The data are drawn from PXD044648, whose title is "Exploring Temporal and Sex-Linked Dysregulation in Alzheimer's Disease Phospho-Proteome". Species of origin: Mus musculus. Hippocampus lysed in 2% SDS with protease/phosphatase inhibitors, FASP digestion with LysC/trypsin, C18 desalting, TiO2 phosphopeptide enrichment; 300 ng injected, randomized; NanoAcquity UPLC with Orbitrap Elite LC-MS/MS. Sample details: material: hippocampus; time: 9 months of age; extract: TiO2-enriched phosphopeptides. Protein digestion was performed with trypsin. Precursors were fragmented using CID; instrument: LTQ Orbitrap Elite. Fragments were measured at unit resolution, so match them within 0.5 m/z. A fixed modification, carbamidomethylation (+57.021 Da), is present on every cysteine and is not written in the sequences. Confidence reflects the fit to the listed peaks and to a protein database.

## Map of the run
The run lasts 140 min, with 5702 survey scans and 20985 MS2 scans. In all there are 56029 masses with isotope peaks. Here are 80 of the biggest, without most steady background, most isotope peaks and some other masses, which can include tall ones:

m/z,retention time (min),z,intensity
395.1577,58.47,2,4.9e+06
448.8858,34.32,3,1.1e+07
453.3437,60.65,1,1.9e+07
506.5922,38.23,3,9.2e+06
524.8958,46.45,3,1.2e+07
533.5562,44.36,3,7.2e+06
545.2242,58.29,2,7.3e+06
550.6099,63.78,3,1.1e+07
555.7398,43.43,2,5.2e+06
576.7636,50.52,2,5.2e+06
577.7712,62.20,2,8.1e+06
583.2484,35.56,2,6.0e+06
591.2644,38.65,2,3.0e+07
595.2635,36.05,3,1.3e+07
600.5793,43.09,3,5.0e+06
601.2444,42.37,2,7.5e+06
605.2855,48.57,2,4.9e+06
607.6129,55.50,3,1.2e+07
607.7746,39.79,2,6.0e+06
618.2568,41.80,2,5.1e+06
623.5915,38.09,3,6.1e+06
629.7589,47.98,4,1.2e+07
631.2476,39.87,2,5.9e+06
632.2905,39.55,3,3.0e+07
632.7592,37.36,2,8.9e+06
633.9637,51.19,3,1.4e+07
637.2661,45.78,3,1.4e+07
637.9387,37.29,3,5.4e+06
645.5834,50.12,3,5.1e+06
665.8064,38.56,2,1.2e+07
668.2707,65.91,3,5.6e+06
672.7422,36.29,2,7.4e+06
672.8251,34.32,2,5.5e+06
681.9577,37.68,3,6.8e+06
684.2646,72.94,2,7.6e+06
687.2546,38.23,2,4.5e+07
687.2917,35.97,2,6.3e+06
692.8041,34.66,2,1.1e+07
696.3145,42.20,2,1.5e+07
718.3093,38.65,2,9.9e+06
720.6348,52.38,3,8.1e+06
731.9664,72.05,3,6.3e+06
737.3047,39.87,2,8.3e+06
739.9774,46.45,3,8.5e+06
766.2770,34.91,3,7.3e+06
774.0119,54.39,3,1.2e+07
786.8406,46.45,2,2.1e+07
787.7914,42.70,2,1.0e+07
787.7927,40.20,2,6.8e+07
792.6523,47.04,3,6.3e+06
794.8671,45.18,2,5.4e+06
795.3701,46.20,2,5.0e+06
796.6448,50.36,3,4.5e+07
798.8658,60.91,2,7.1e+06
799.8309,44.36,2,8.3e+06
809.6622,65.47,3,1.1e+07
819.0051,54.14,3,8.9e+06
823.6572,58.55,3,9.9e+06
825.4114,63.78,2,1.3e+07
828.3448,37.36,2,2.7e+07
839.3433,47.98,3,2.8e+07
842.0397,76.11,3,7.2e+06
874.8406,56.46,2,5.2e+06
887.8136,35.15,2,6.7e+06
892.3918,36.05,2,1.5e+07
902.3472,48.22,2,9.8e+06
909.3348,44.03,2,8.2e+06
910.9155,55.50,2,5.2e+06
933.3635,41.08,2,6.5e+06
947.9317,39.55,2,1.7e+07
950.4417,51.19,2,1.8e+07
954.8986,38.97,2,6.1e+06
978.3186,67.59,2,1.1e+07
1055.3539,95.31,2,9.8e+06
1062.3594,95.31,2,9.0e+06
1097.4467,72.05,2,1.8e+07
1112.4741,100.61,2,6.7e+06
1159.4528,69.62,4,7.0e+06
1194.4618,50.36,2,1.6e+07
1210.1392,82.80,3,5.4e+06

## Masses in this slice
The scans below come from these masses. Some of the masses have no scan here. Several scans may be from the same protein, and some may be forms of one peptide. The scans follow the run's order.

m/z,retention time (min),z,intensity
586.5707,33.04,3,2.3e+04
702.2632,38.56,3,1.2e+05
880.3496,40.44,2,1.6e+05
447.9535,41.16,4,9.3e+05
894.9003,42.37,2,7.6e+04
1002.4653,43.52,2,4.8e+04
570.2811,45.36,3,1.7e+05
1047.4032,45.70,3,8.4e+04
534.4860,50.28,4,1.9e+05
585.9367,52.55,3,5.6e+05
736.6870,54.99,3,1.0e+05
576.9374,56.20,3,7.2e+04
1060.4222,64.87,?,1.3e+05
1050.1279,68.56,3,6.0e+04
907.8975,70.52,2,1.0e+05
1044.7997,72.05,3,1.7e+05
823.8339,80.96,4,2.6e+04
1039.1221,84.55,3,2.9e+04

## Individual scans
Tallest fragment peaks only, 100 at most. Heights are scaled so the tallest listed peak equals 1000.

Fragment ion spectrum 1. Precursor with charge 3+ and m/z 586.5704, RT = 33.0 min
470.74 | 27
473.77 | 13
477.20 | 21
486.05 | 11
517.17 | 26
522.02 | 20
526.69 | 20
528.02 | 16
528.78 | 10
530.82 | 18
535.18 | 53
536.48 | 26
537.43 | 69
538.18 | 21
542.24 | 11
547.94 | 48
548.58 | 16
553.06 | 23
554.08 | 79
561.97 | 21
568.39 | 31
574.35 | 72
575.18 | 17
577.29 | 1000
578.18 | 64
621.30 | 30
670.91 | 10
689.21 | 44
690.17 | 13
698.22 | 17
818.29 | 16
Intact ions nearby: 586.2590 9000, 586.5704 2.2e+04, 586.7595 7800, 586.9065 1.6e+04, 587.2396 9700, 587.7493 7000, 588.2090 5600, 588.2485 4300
Fragment annotation: y5+ at 517.17; y7+ +GD at 689.21; b8++ at 470.74; b9++ +E at 535.18; y7+ 13C at 690.17
Top hit: RSSS(+79.97)AENQEGDPGTDK (less likely, 30%); RSS(+79.97)SAENQEGDPGTDK (less likely, 30%); RS(+79.97)SSAENQEGDPGTDK (less likely, 30%)
From: Histone-lysine N-methyltransferase NSD2 (Nsd2, Q8BVE8)

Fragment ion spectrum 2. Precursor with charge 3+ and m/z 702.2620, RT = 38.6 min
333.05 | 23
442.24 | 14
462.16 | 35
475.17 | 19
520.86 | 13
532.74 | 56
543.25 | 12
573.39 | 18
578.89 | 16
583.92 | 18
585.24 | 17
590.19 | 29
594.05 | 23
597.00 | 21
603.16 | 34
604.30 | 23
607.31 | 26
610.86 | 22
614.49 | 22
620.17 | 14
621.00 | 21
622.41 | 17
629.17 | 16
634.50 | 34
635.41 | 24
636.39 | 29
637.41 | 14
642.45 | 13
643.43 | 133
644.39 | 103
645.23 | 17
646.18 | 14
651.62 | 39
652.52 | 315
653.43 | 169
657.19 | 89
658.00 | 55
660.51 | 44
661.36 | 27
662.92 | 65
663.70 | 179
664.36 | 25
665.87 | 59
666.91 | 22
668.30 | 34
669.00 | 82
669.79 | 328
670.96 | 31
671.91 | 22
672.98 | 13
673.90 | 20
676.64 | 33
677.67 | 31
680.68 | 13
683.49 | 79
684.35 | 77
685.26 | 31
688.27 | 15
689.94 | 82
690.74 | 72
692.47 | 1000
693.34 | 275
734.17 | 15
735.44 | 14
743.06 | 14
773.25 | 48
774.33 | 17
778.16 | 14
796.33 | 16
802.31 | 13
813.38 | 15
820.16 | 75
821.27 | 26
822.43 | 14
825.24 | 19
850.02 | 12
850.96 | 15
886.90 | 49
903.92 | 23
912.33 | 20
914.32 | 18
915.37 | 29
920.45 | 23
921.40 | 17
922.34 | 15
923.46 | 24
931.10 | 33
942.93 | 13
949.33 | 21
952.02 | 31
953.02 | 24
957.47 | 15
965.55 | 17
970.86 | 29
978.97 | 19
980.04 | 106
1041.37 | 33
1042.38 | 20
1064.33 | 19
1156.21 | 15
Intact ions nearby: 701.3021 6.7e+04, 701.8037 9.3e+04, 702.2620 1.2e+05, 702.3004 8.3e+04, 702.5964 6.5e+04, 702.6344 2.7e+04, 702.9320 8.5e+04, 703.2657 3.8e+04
Fragment annotation: y3+ +GEK at 333.05; y4+ +E at 462.16; y5+ +Q at 590.19; y8+ +EDD at 949.33; y9++ +D at 532.74; b9+ at 912.33; b10+ +E at 1041.37; b12++ +DE at 643.43; b18++ at 980.04; parent-H3PO4+++ at 669.79; b10+ 13C at 1042.38
Top hit: PGVTSTS(+79.97)DSEDEDDQEGEK (about even, 60%); PGVTST(+79.97)SDSEDEDDQEGEK (less likely, 10%); PGVTS(+79.97)TSDSEDEDDQEGEK (less likely, 10%); PGVTSTSDS(+79.97)EDEDDQEGEK (less likely, 10%)
From: PC4 and SFRS1-interacting protein (Psip1, Q99JF8)

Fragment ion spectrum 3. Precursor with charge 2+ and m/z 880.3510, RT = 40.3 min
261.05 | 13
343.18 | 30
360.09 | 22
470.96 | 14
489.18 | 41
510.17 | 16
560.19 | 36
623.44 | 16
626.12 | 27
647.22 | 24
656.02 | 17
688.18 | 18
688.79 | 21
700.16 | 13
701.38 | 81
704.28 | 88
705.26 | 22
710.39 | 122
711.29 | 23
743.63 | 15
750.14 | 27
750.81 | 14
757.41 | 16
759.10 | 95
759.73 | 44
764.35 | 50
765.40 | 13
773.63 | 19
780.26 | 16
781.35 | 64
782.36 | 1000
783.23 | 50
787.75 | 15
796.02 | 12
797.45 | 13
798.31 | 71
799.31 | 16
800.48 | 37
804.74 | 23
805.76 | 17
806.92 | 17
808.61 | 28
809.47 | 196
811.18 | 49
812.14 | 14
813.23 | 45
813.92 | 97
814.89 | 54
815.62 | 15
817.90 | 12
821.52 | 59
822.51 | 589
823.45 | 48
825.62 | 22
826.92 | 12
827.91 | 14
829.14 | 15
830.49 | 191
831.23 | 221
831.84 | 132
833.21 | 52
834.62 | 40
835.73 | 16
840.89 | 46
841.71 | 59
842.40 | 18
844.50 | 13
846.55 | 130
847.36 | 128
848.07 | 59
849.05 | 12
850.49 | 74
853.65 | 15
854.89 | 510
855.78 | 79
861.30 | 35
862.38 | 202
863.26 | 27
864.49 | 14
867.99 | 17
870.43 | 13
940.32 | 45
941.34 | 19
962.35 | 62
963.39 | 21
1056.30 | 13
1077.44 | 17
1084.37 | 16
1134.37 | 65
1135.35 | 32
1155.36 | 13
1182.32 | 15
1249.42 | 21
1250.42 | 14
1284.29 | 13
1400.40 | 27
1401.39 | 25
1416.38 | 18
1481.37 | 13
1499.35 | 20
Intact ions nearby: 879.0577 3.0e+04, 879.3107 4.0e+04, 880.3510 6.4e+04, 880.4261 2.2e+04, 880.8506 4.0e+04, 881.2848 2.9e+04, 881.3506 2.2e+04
Fragment annotation: y3+ +VNK at 360.09; y4+ +E at 489.18; y5+ +A at 560.19; y6+ +S at 647.22; y7+ +G at 704.28; y8+ +E at 833.21; y9+ +E at 962.35; y11+ +GD at 1134.37; y12+ +D at 1249.42; y14++ +TS(+79.97) at 759.10; b5+ at 626.12; b7+ +GD at 798.31; b13+ at 1400.40; y3-NH3+ at 343.18; y14-H3PO4++ at 710.39; b7-H3PO4+ at 700.16; parent-H3PO4++ at 831.23; y7+ 13C at 705.26; b7+ 13C at 799.31; y9+ 13C at 963.39; y11+ 13C at 1135.35; y12+ 13C at 1250.42
Top hit: LETS(+79.97)DGDEEGSAEVNK (more likely than not, 80%); LET(+79.97)SDGDEEGSAEVNK (less likely, 20%)
From: Transient receptor potential cation channel subfamily V member 2 (Trpv2, Q9WTR1)

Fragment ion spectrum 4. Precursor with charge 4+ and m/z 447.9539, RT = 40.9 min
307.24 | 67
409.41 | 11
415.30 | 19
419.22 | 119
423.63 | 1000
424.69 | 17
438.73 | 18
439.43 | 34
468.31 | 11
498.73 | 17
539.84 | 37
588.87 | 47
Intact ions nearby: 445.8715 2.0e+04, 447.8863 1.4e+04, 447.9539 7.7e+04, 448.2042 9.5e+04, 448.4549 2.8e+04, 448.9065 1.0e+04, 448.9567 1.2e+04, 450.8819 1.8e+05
Fragment annotation: y5++ at 307.24; b9++ at 588.87; b9-H3PO4++ at 539.84; parent-H3PO4++++ at 423.63
Top hit: S(+79.97)KEEQELHDIHSTR (about even, 45%); SKEEQELHDIHS(+79.97)TR (less likely, 10%)
From: Neuronal membrane glycoprotein M6-a (Gpm6a, P35802), if the peptide is right

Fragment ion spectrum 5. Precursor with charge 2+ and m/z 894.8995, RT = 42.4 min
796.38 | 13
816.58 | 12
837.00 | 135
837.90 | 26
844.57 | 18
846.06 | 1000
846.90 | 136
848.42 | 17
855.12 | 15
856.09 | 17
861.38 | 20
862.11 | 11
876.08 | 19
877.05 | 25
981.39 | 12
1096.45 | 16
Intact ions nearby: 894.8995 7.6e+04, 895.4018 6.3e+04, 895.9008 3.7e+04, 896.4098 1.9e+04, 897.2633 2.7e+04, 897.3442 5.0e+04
Fragment annotation: parent-H3PO4++ at 846.06
Top hit: SKEEQELHDIHS(+79.97)TR (about even, 40%); SKEEQELHDIHST(+79.97)R (less likely, 15%)
From: Neuronal membrane glycoprotein M6-a (Gpm6a, P35802), if the peptide is right

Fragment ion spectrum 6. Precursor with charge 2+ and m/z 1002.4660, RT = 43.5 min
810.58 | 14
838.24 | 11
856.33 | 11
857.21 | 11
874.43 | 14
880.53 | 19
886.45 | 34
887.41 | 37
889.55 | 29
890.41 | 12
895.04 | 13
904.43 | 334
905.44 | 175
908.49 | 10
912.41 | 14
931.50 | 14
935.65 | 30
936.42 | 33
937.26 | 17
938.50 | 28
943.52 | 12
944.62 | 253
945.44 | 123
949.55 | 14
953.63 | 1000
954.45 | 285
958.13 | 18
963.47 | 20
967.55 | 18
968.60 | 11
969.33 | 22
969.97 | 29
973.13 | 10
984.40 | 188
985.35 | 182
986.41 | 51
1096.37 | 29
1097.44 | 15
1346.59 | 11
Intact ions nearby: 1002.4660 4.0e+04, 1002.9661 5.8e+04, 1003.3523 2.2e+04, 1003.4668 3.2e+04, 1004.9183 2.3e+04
Fragment annotation: b9+ at 1096.37; b8-H2O+ at 963.47; parent-H3PO4++ at 953.63; b9+ 13C at 1097.44
Top hit: SKEEQELHDIHS(+79.97)TRSK (less likely, 35%); SKEEQELHDIHSTRS(+79.97)K (less likely, 35%); SKEEQELHDIHST(+79.97)RSK (less likely, 20%)
From: Neuronal membrane glycoprotein M6-a (Gpm6a, P35802)

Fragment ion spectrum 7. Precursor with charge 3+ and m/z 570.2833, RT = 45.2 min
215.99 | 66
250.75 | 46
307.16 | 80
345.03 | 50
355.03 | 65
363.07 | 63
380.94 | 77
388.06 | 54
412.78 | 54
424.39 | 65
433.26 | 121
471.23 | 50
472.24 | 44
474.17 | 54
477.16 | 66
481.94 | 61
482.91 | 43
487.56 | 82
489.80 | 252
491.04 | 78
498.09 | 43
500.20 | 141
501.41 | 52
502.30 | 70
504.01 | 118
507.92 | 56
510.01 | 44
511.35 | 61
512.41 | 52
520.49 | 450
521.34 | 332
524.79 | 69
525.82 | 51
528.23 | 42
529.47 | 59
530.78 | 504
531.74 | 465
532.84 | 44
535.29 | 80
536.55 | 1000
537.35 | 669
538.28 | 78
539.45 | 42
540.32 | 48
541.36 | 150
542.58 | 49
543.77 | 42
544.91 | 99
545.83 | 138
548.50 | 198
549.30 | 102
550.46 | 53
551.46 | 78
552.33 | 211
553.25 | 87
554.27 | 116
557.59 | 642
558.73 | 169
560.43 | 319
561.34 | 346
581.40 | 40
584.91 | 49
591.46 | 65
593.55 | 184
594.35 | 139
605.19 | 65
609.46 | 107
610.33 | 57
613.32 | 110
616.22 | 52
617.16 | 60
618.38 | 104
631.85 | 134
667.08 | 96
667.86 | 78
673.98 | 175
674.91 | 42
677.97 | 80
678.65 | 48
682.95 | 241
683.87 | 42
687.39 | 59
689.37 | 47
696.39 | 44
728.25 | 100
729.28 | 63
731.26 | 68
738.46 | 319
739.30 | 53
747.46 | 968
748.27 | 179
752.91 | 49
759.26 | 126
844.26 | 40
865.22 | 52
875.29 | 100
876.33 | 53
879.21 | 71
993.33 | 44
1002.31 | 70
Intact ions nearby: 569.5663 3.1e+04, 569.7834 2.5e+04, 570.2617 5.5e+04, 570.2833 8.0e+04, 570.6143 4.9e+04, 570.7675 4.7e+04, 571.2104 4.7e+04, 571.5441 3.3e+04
Fragment annotation: y4+ at 500.20; y5+ +I at 613.32; y5++ at 307.16; y6+ +D at 728.25; y7++ +H at 433.26; y8++ +L at 489.80; y9++ +E at 554.27; y10++ +Q at 618.38; y11++ +E at 682.95; y12++ +E at 747.46; y13+++ +K at 541.36; b2+ +SK at 215.99; b4+ +EE at 474.17; b6+ +QE at 731.26; b7+ +L at 844.26; y10-H2O++ at 609.46; b11++ or y11-H2O++ at 673.98
Top hit: SKEEQELHDIHSTR (highly likely, 90%)
From: Neuronal membrane glycoprotein M6-a (Gpm6a, P35802)

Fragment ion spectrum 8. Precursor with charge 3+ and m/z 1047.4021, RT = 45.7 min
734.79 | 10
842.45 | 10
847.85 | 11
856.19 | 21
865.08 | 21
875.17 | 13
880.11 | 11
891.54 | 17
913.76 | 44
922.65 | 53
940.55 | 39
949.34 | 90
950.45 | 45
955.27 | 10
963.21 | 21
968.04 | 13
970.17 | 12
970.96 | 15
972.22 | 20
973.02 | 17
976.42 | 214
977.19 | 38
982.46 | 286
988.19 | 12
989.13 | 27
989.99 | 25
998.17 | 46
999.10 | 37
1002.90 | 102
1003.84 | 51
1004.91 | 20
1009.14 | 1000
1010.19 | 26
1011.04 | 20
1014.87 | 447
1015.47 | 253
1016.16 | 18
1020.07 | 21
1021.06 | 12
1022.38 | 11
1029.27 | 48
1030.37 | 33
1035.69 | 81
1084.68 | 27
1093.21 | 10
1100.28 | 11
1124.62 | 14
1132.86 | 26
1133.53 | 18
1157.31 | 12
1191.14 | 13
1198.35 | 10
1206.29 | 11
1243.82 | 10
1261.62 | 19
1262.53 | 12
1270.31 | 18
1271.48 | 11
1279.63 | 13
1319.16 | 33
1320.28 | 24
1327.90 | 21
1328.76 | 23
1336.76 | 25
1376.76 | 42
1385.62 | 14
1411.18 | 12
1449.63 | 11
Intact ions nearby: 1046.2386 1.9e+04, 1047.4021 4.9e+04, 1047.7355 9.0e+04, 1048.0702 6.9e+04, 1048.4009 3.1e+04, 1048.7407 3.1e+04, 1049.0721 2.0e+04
Fragment annotation: y16++ at 940.55; b14++ at 865.08; b15++ +D at 922.65; y18-H3PO4++ at 1020.07; b23-H3PO4++ at 1336.76; a8+ at 976.42; parent-H3PO4+++ at 1014.87
Top hit: EEEDKEDEEKPKIEDVGS(+79.97)DEEDDS(+79.97)GK (almost certain, 99%)
From: Heat shock protein HSP 90-beta (Hsp90ab1, P11499)

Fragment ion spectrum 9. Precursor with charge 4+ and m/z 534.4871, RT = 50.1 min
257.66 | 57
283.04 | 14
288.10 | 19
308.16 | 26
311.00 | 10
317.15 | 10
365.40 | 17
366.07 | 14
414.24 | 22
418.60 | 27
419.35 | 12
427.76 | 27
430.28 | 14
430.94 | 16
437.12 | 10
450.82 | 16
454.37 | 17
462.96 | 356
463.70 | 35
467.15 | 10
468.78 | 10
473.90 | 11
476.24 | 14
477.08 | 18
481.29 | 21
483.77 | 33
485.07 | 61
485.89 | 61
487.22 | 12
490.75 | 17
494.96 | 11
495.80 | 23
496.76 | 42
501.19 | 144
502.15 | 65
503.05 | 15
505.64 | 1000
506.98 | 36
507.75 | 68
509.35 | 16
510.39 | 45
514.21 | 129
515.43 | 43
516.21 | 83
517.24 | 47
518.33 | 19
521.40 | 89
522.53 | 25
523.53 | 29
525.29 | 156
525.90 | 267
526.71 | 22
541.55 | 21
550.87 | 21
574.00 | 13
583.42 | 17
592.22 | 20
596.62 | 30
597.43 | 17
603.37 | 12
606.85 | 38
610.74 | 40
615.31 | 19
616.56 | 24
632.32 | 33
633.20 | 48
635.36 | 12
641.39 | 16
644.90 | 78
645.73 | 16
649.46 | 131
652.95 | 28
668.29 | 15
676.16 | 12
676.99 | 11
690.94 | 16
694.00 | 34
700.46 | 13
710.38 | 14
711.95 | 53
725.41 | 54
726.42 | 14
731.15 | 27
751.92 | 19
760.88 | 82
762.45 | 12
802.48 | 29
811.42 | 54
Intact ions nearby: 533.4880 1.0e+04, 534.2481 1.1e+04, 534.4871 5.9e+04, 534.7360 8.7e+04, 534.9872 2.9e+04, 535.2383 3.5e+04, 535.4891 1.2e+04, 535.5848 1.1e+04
Fragment annotation: y4+ at 514.21; b6+ at 731.15; b15++ at 760.88; y18-H2O+++ at 649.46; b6-H3PO4+ at 633.20; b8-H3PO4++ at 414.24; b9-H3PO4++ at 462.96; b12-H3PO4++ at 592.22; b15-H3PO4++ at 711.95
Top hit: GNKS(+79.97)PS(+79.97)PPPDGSPAATPEIR (more likely than not, 65%); GNKS(+79.97)PSPPPDGS(+79.97)PAATPEIR (less likely, 20%); GNKSPS(+79.97)PPPDGS(+79.97)PAATPEIR (less likely, 15%)
From: Myc box-dependent-interacting protein 1 (Bin1, O08539)

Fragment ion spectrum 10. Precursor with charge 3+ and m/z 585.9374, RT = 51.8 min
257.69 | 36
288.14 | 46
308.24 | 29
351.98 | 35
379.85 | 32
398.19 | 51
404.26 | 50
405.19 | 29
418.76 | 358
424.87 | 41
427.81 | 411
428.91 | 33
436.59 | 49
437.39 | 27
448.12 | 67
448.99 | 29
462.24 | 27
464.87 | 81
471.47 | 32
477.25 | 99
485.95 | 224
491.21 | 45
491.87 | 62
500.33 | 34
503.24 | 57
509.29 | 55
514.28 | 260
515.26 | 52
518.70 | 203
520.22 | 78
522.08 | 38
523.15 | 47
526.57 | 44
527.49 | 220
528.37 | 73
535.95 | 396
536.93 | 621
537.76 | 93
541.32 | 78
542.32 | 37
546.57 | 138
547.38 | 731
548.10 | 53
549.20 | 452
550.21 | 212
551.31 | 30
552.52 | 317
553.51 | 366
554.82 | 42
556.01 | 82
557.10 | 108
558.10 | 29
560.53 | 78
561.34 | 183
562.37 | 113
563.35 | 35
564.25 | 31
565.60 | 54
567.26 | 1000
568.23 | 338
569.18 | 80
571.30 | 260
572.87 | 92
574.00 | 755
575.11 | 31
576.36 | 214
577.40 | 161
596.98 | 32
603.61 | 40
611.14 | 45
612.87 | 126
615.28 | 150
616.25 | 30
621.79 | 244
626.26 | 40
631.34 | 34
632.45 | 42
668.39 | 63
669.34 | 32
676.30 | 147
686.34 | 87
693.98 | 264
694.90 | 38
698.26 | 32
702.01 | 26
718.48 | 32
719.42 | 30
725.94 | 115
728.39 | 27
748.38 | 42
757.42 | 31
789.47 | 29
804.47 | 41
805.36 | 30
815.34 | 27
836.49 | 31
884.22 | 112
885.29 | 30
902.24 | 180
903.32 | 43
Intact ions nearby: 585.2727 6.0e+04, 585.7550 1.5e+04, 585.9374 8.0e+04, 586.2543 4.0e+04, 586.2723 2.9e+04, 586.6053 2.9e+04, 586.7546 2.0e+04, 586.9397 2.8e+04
Fragment annotation: y2+ +IR at 288.14; y4+ +PE at 514.28; y5+ +T at 615.28; y6+ +A at 686.34; y7+ +A at 757.42; y8++ +P at 427.81; y11++ +DGS at 557.10; b3+ +S(+79.97)PS at 351.98; b8+ at 815.34; b9+ +S at 902.24; b11++ +PA at 535.95; b12++ +A at 571.30; y14-H2O++ at 693.98; b13-H3PO4++ at 572.87; b13-H2O++ at 612.87; b15-H2O++ at 725.94; parent-H3PO4+++ at 553.51; y4+ 13C at 515.26; y5+ 13C at 616.25; b9+ 13C at 903.32
Top hit: S(+79.97)PSPPPDGSPAATPEIR (about even, 60%); SPS(+79.97)PPPDGSPAATPEIR (about even, 40%)
From: Myc box-dependent-interacting protein 1 (Bin1, O08539)

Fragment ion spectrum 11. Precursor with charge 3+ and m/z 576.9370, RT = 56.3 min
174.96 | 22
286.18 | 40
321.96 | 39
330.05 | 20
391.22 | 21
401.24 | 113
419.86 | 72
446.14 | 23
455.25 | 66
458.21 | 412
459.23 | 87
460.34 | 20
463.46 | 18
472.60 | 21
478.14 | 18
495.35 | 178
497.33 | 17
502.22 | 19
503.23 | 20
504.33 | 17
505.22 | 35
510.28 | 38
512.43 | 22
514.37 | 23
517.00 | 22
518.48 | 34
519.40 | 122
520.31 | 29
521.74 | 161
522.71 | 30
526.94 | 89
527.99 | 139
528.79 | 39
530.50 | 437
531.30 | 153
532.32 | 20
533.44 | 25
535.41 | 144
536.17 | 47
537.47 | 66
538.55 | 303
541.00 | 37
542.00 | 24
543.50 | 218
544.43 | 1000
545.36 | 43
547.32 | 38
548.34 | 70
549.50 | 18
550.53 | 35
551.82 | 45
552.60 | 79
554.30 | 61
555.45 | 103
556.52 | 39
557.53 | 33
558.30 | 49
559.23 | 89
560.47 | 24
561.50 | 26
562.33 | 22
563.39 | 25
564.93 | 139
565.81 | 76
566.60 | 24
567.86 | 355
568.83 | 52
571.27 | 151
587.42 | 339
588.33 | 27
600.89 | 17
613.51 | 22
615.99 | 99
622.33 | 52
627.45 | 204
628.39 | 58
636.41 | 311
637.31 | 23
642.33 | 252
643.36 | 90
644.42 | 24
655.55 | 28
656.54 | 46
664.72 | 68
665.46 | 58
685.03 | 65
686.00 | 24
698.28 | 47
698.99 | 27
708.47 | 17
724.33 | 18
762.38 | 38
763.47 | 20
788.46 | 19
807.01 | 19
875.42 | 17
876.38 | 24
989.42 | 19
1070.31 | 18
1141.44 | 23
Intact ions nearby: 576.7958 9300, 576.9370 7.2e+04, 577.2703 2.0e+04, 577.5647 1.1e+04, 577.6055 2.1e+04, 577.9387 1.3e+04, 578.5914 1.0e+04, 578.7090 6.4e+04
Fragment annotation: y1+ +R at 174.96; y3+ +PE at 401.24; y4+ +G at 458.21; y5+ +L at 571.27; y6+ +A at 642.33; y8++ +PV at 419.86; b11++ at 636.41; b9-H3PO4+ at 989.42; b9-H2O++ at 535.41; b10-H3PO4++ at 530.50; b11-H3PO4++ at 587.42; b11-H2O++ at 627.45; b12-H3PO4++ at 615.99; parent-H3PO4+++ at 544.43; y4+ 13C at 459.23; y6+ 13C at 643.36
Top hit: QEHLTDS(+79.97)PVALGPER (almost certain, 98%)
From: DENN domain-containing protein 5B (Dennd5b, A2RSQ0)

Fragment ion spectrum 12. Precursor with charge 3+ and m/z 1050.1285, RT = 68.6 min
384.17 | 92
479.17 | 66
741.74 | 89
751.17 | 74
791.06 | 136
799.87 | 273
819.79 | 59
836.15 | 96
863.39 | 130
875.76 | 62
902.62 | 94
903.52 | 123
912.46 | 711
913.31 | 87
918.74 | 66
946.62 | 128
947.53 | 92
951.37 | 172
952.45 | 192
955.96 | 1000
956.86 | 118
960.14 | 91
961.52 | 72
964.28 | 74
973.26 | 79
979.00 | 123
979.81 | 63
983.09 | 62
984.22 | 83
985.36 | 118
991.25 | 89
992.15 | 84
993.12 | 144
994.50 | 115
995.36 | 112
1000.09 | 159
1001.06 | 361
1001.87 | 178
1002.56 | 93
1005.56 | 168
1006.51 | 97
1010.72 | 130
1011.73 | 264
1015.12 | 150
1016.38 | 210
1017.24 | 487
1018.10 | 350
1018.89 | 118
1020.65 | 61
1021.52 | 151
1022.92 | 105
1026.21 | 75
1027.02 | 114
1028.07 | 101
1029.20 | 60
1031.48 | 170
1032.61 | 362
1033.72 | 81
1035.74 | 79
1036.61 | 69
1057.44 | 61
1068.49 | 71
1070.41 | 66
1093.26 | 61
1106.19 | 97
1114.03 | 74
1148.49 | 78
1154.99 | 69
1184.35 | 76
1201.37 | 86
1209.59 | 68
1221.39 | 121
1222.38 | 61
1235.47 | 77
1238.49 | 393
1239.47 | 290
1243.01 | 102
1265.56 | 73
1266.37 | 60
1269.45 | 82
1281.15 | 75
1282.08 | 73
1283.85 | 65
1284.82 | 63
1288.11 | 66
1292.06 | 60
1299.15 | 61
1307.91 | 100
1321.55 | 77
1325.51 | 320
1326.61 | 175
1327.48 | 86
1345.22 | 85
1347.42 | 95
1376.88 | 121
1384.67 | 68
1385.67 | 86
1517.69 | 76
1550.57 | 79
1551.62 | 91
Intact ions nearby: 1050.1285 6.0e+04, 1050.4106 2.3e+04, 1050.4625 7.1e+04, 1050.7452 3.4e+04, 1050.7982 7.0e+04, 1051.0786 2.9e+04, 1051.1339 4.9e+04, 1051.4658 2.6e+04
Fragment annotation: y14++ at 799.87; y17++ +PGA at 912.46; y18++ +S at 955.96; y22++ at 1148.49; y23++ +A at 1184.35; y24++ +Y at 1265.56; y25++ +Y at 1347.42; b9+ at 1068.49; b11+ +GI at 1238.49; b12+ +S at 1325.51; b15+ +PGA at 1550.57; b17++ +PR at 902.62; b18++ +P at 951.37; b19++ +S at 994.50; b23++ at 1243.01; parent-H3PO4+++ at 1017.24; b11+ 13C at 1239.47; b12+ 13C at 1326.61; b15+ 13C at 1551.62
Top hit: QVVEYYASQGISPGAPRPST(+79.97)PAM(+15.99)TPS(+79.97)PSP (less likely, 15%); QVVEYYASQGISPGAPRPSTPAM(+15.99)TPS(+79.97)PS(+79.97)P (less likely, 15%); QVVEYYASQGISPGAPRPST(+79.97)PAM(+15.99)T(+79.97)PSPSP (less likely, 15%); QVVEYYASQGISPGAPRPST(+79.97)PAM(+15.99)TPSPS(+79.97)P (less likely, 15%)
From: Copine-6 (Cpne6, Q9Z140), if the peptide is right

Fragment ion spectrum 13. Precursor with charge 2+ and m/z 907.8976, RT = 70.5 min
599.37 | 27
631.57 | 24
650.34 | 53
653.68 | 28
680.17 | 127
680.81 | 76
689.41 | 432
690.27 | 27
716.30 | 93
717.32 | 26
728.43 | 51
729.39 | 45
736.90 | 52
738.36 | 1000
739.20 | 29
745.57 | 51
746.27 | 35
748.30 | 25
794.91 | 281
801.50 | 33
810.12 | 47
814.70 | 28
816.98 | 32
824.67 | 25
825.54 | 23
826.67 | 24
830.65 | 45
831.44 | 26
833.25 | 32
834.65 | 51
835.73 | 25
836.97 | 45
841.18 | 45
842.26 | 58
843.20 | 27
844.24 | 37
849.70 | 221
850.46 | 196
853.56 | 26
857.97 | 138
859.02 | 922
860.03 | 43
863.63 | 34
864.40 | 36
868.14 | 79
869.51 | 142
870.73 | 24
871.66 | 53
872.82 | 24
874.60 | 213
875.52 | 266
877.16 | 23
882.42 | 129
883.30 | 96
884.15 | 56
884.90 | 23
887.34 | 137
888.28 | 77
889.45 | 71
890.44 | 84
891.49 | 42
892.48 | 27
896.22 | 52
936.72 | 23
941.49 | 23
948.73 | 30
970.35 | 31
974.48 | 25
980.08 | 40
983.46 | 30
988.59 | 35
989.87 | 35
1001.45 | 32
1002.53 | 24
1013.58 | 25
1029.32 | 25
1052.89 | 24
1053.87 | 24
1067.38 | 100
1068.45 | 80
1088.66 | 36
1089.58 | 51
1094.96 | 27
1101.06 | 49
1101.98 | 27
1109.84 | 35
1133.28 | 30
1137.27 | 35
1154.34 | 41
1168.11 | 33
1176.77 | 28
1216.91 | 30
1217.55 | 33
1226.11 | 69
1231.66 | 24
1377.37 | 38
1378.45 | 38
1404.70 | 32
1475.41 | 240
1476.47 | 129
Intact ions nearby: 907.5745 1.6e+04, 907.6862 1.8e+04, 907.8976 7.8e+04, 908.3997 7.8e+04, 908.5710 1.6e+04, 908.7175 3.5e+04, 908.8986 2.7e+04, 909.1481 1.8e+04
Fragment annotation: y6+ at 716.30; y8+ +SS(+79.97) at 970.35; y9+ +P at 1067.38; y10+ +S at 1154.34; y12+ +GS(+79.97) at 1378.45; y13+ +P at 1475.41; y13++ at 738.36; y14++ +L at 794.91; b7+ at 748.30; y13-H3PO4++ at 689.41; b7-H3PO4+ at 650.34; b10-H3PO4+ at 1001.45; parent-H3PO4++ at 859.02; y6+ 13C at 717.32; b10-H3PO4+ 13C at 1002.53; y9+ 13C at 1068.45; y13+ 13C at 1476.47
Top hit: LLLPGS(+79.97)SPSS(+79.97)PEDEVK (more likely than not, 65%); LLLPGSS(+79.97)PSS(+79.97)PEDEVK (less likely, 25%)
From: Protein furry homolog (Fry, E9Q8I9)

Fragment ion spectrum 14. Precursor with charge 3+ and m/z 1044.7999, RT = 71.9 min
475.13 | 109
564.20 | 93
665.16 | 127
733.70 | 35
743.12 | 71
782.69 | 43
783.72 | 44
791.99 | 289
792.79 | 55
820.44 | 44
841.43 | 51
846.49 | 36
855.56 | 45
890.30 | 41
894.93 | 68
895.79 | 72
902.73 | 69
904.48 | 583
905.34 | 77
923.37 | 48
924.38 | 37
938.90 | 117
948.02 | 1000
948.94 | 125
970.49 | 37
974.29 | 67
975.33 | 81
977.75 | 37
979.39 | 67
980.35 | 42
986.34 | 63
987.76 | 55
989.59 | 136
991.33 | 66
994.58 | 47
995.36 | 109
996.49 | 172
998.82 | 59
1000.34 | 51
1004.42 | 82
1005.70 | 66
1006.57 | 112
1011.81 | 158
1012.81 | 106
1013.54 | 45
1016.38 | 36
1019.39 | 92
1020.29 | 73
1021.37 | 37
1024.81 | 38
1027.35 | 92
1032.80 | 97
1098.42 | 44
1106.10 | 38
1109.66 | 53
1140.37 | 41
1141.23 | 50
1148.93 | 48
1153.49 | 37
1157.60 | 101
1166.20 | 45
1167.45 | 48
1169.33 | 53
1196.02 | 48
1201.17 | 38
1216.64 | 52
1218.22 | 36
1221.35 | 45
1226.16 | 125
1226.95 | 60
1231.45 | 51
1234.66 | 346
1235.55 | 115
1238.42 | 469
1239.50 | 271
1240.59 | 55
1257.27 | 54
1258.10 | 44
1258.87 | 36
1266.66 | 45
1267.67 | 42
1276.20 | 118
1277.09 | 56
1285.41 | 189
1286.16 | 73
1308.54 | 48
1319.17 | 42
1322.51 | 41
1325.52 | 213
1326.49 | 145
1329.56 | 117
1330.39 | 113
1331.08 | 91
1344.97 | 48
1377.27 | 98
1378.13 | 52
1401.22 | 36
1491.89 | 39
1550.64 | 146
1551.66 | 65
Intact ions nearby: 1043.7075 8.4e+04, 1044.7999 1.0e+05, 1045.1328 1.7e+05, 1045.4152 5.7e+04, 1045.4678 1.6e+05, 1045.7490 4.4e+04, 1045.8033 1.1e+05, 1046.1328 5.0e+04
Fragment annotation: y5+ at 564.20; y6+ +T at 665.16; y14++ at 791.99; y17++ +PGA at 904.48; y18++ +S at 948.02; y19++ +I at 1004.42; y20++ +G at 1032.80; y22++ +SQ at 1140.37; b11+ at 1238.42; b12+ +S at 1325.52; b15+ +PGA at 1550.64; b19++ at 994.58; b23++ at 1234.66; b24++ +T at 1285.41; b26++ +PS at 1377.27; y12-H3PO4+ at 1231.45; y18-H2O++ at 938.90; y19-H2O++ at 995.36; b8-NH3+ at 923.37; b12-NH3+ at 1308.54; b24-H2O++ at 1276.20; b11+ 13C at 1239.50; b12+ 13C at 1326.49; b15+ 13C at 1551.66
Top hit: QVVEYYASQGISPGAPRPST(+79.97)PAMTPSPS(+79.97)P (about even, 50%); QVVEYYASQGISPGAPRPST(+79.97)PAMTPS(+79.97)PSP (less likely, 25%); QVVEYYASQGISPGAPRPS(+79.97)TPAMTPSPS(+79.97)P (less likely, 10%)
From: Copine-6 (Cpne6, Q9Z140)

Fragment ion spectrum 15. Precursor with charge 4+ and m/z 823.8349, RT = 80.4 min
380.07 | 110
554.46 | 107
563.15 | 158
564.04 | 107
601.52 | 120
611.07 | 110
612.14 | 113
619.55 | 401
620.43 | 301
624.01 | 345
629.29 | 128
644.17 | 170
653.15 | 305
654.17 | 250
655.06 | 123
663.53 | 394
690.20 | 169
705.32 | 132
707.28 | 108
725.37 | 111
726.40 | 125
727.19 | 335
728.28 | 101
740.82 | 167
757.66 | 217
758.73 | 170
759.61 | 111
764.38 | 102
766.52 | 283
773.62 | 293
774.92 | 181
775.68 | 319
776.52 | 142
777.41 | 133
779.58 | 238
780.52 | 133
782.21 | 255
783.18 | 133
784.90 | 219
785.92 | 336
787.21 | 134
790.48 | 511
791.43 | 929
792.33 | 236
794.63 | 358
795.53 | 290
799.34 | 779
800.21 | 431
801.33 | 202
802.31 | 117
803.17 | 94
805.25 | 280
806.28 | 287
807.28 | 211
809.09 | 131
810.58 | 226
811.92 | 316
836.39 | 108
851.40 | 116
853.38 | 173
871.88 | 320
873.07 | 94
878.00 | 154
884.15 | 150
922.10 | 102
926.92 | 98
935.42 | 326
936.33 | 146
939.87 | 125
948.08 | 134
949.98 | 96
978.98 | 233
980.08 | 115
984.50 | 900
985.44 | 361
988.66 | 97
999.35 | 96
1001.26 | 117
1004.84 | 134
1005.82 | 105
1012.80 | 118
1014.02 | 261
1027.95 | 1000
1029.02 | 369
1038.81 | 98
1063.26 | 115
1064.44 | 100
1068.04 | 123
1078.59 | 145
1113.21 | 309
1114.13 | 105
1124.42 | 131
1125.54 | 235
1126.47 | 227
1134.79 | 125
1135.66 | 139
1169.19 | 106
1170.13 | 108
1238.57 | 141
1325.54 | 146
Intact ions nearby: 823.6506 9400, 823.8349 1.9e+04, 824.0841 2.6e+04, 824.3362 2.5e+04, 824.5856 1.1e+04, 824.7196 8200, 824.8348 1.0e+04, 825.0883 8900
Fragment annotation: y3+ +PS(+79.97)P at 380.07; y5+ +PS(+79.97) at 644.17; y14++ at 871.88; y17++ +PGA at 984.50; y18++ +S at 1027.95; y20++ +GI at 1113.21; b7+ at 853.38; b10+ +SQG at 1125.54; b11+ +I at 1238.57; b15++ at 775.68; b6-H2O+ at 764.38; b7-NH3+ at 836.39; y17-H3PO4++ or y16++ at 935.42; b12+ or b24++ at 1325.54; parent-H3PO4++++ at 799.34
Top hit: QVVEYYASQGISPGAPRPS(+79.97)T(+79.97)PAMTPS(+79.97)PS(+79.97)P (less likely, 25%); QVVEYYASQGISPGAPRPS(+79.97)TPAMT(+79.97)PS(+79.97)PS(+79.97)P (less likely, 15%); QVVEYYASQGISPGAPRPST(+79.97)PAMT(+79.97)PS(+79.97)PS(+79.97)P (less likely, 15%); QVVEYYASQGISPGAPRPS(+79.97)T(+79.97)PAMT(+79.97)PSPS(+79.97)P (less likely, 5%)
From: Copine-6 (Cpne6, Q9Z140), if the peptide is right

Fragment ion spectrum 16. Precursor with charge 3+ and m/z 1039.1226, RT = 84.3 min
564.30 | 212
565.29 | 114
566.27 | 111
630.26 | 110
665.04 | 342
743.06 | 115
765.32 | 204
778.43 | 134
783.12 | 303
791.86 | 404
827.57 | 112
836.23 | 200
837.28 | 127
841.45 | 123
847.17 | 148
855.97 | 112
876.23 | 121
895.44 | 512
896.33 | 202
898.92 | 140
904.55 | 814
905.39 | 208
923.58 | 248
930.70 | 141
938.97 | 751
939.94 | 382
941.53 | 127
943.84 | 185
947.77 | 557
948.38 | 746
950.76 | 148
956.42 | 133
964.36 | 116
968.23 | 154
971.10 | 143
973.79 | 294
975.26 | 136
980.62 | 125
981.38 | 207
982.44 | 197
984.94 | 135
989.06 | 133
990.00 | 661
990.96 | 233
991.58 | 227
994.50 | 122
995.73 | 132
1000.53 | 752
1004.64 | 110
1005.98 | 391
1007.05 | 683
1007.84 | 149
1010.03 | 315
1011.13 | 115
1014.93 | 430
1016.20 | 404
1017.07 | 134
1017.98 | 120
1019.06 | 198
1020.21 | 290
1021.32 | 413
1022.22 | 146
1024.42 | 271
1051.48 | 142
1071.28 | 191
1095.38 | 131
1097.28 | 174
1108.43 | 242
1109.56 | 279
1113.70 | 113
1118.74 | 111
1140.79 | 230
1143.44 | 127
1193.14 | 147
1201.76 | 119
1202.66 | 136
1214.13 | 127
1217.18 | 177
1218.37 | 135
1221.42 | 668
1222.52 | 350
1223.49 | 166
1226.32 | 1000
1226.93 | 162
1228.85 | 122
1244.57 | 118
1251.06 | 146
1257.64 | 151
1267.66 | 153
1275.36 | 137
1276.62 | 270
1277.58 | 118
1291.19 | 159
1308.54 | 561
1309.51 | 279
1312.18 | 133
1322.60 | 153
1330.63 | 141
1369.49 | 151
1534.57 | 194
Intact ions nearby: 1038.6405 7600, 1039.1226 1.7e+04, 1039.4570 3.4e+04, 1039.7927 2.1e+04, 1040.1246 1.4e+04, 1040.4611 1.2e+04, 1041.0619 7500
Fragment annotation: y6+ at 665.04; y9+ +PAM at 964.36; y14++ at 791.86; y15++ +A at 827.57; y16++ +G at 855.97; y17++ +P at 904.55; y18++ +S at 948.38; y19++ +I at 1004.64; y24++ at 1257.64; b6+ at 765.32; b7+ +A at 836.23; b9+ +SQ at 1051.48; b10+ +G at 1108.43; b11+ +I at 1221.42; b12+ +S at 1308.54; b23++ at 1226.32; b24++ +T at 1276.62; b7+ 13C at 837.28; b11+ 13C at 1222.52; b12+ 13C at 1309.51
Top hit: (-17.03)-QVVEYYASQGISPGAPRPST(+79.97)PAMTPSPS(+79.97)P (less likely, 25%); (-17.03)-QVVEYYASQGISPGAPRPST(+79.97)PAMTPS(+79.97)PSP (less likely, 25%); (-17.03)-QVVEYYASQGISPGAPRPST(+79.97)PAMT(+79.97)PSPSP (less likely, 10%); (-17.03)-QVVEYYASQGISPGAPRPS(+79.97)TPAMTPSPS(+79.97)P (less likely, 10%)
From: Copine-6 (Cpne6, Q9Z140), if the peptide is right

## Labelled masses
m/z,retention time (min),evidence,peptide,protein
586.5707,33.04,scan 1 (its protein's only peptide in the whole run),RSSS(+79.97)AENQEGDPGTDK (site uncertain),Nsd2 (rests on one peptide)
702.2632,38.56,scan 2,PGVTSTS(+79.97)DSEDEDDQEGEK (site uncertain),Psip1
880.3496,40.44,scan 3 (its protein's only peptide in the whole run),LETS(+79.97)DGDEEGSAEVNK (site uncertain),Trpv2 (rests on one peptide)
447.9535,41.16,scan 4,S(+79.97)KEEQELHDIHSTR (only a guess),"Gpm6a, if the peptide is right"
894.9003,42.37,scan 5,SKEEQELHDIHS(+79.97)TR (only a guess),"Gpm6a, if the peptide is right"
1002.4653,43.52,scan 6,SKEEQELHDIHS(+79.97)TRSK (site uncertain),Gpm6a
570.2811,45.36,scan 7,SKEEQELHDIHSTR,Gpm6a
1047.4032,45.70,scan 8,EEEDKEDEEKPKIEDVGS(+79.97)DEEDDS(+79.97)GK,Hsp90ab1
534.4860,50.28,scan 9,GNKS(+79.97)PS(+79.97)PPPDGSPAATPEIR (site uncertain),Bin1
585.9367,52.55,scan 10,S(+79.97)PSPPPDGSPAATPEIR (site uncertain),Bin1
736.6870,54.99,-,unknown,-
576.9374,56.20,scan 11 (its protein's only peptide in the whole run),QEHLTDS(+79.97)PVALGPER,Dennd5b (rests on one peptide)
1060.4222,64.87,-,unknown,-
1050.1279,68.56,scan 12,QVVEYYASQGISPGAPRPST(+79.97)PAM(+15.99)TPS(+79.97)PSP (only a guess),"Cpne6, if the peptide is right"
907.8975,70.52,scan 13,LLLPGS(+79.97)SPSS(+79.97)PEDEVK (site uncertain),Fry
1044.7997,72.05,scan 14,QVVEYYASQGISPGAPRPST(+79.97)PAMTPSPS(+79.97)P (site uncertain),Cpne6
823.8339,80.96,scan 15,QVVEYYASQGISPGAPRPS(+79.97)T(+79.97)PAMTPS(+79.97)PS(+79.97)P (only a guess),"Cpne6, if the peptide is right"
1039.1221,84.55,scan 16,(-17.03)-QVVEYYASQGISPGAPRPST(+79.97)PAMTPSPS(+79.97)P (only a guess),"Cpne6, if the peptide is right"

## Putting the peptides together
- Scans 6 and 7: 2 peptides of Neuronal membrane glycoprotein M6-a (Gpm6a, P35802). These scans cover residues 256-271 of its 278 residues. Scans 4 and 5 may belong here too.
- Scans 9 and 10: 2 peptides of Myc box-dependent-interacting protein 1 (Bin1, O08539). These scans cover residues 293-312 of its 588 residues.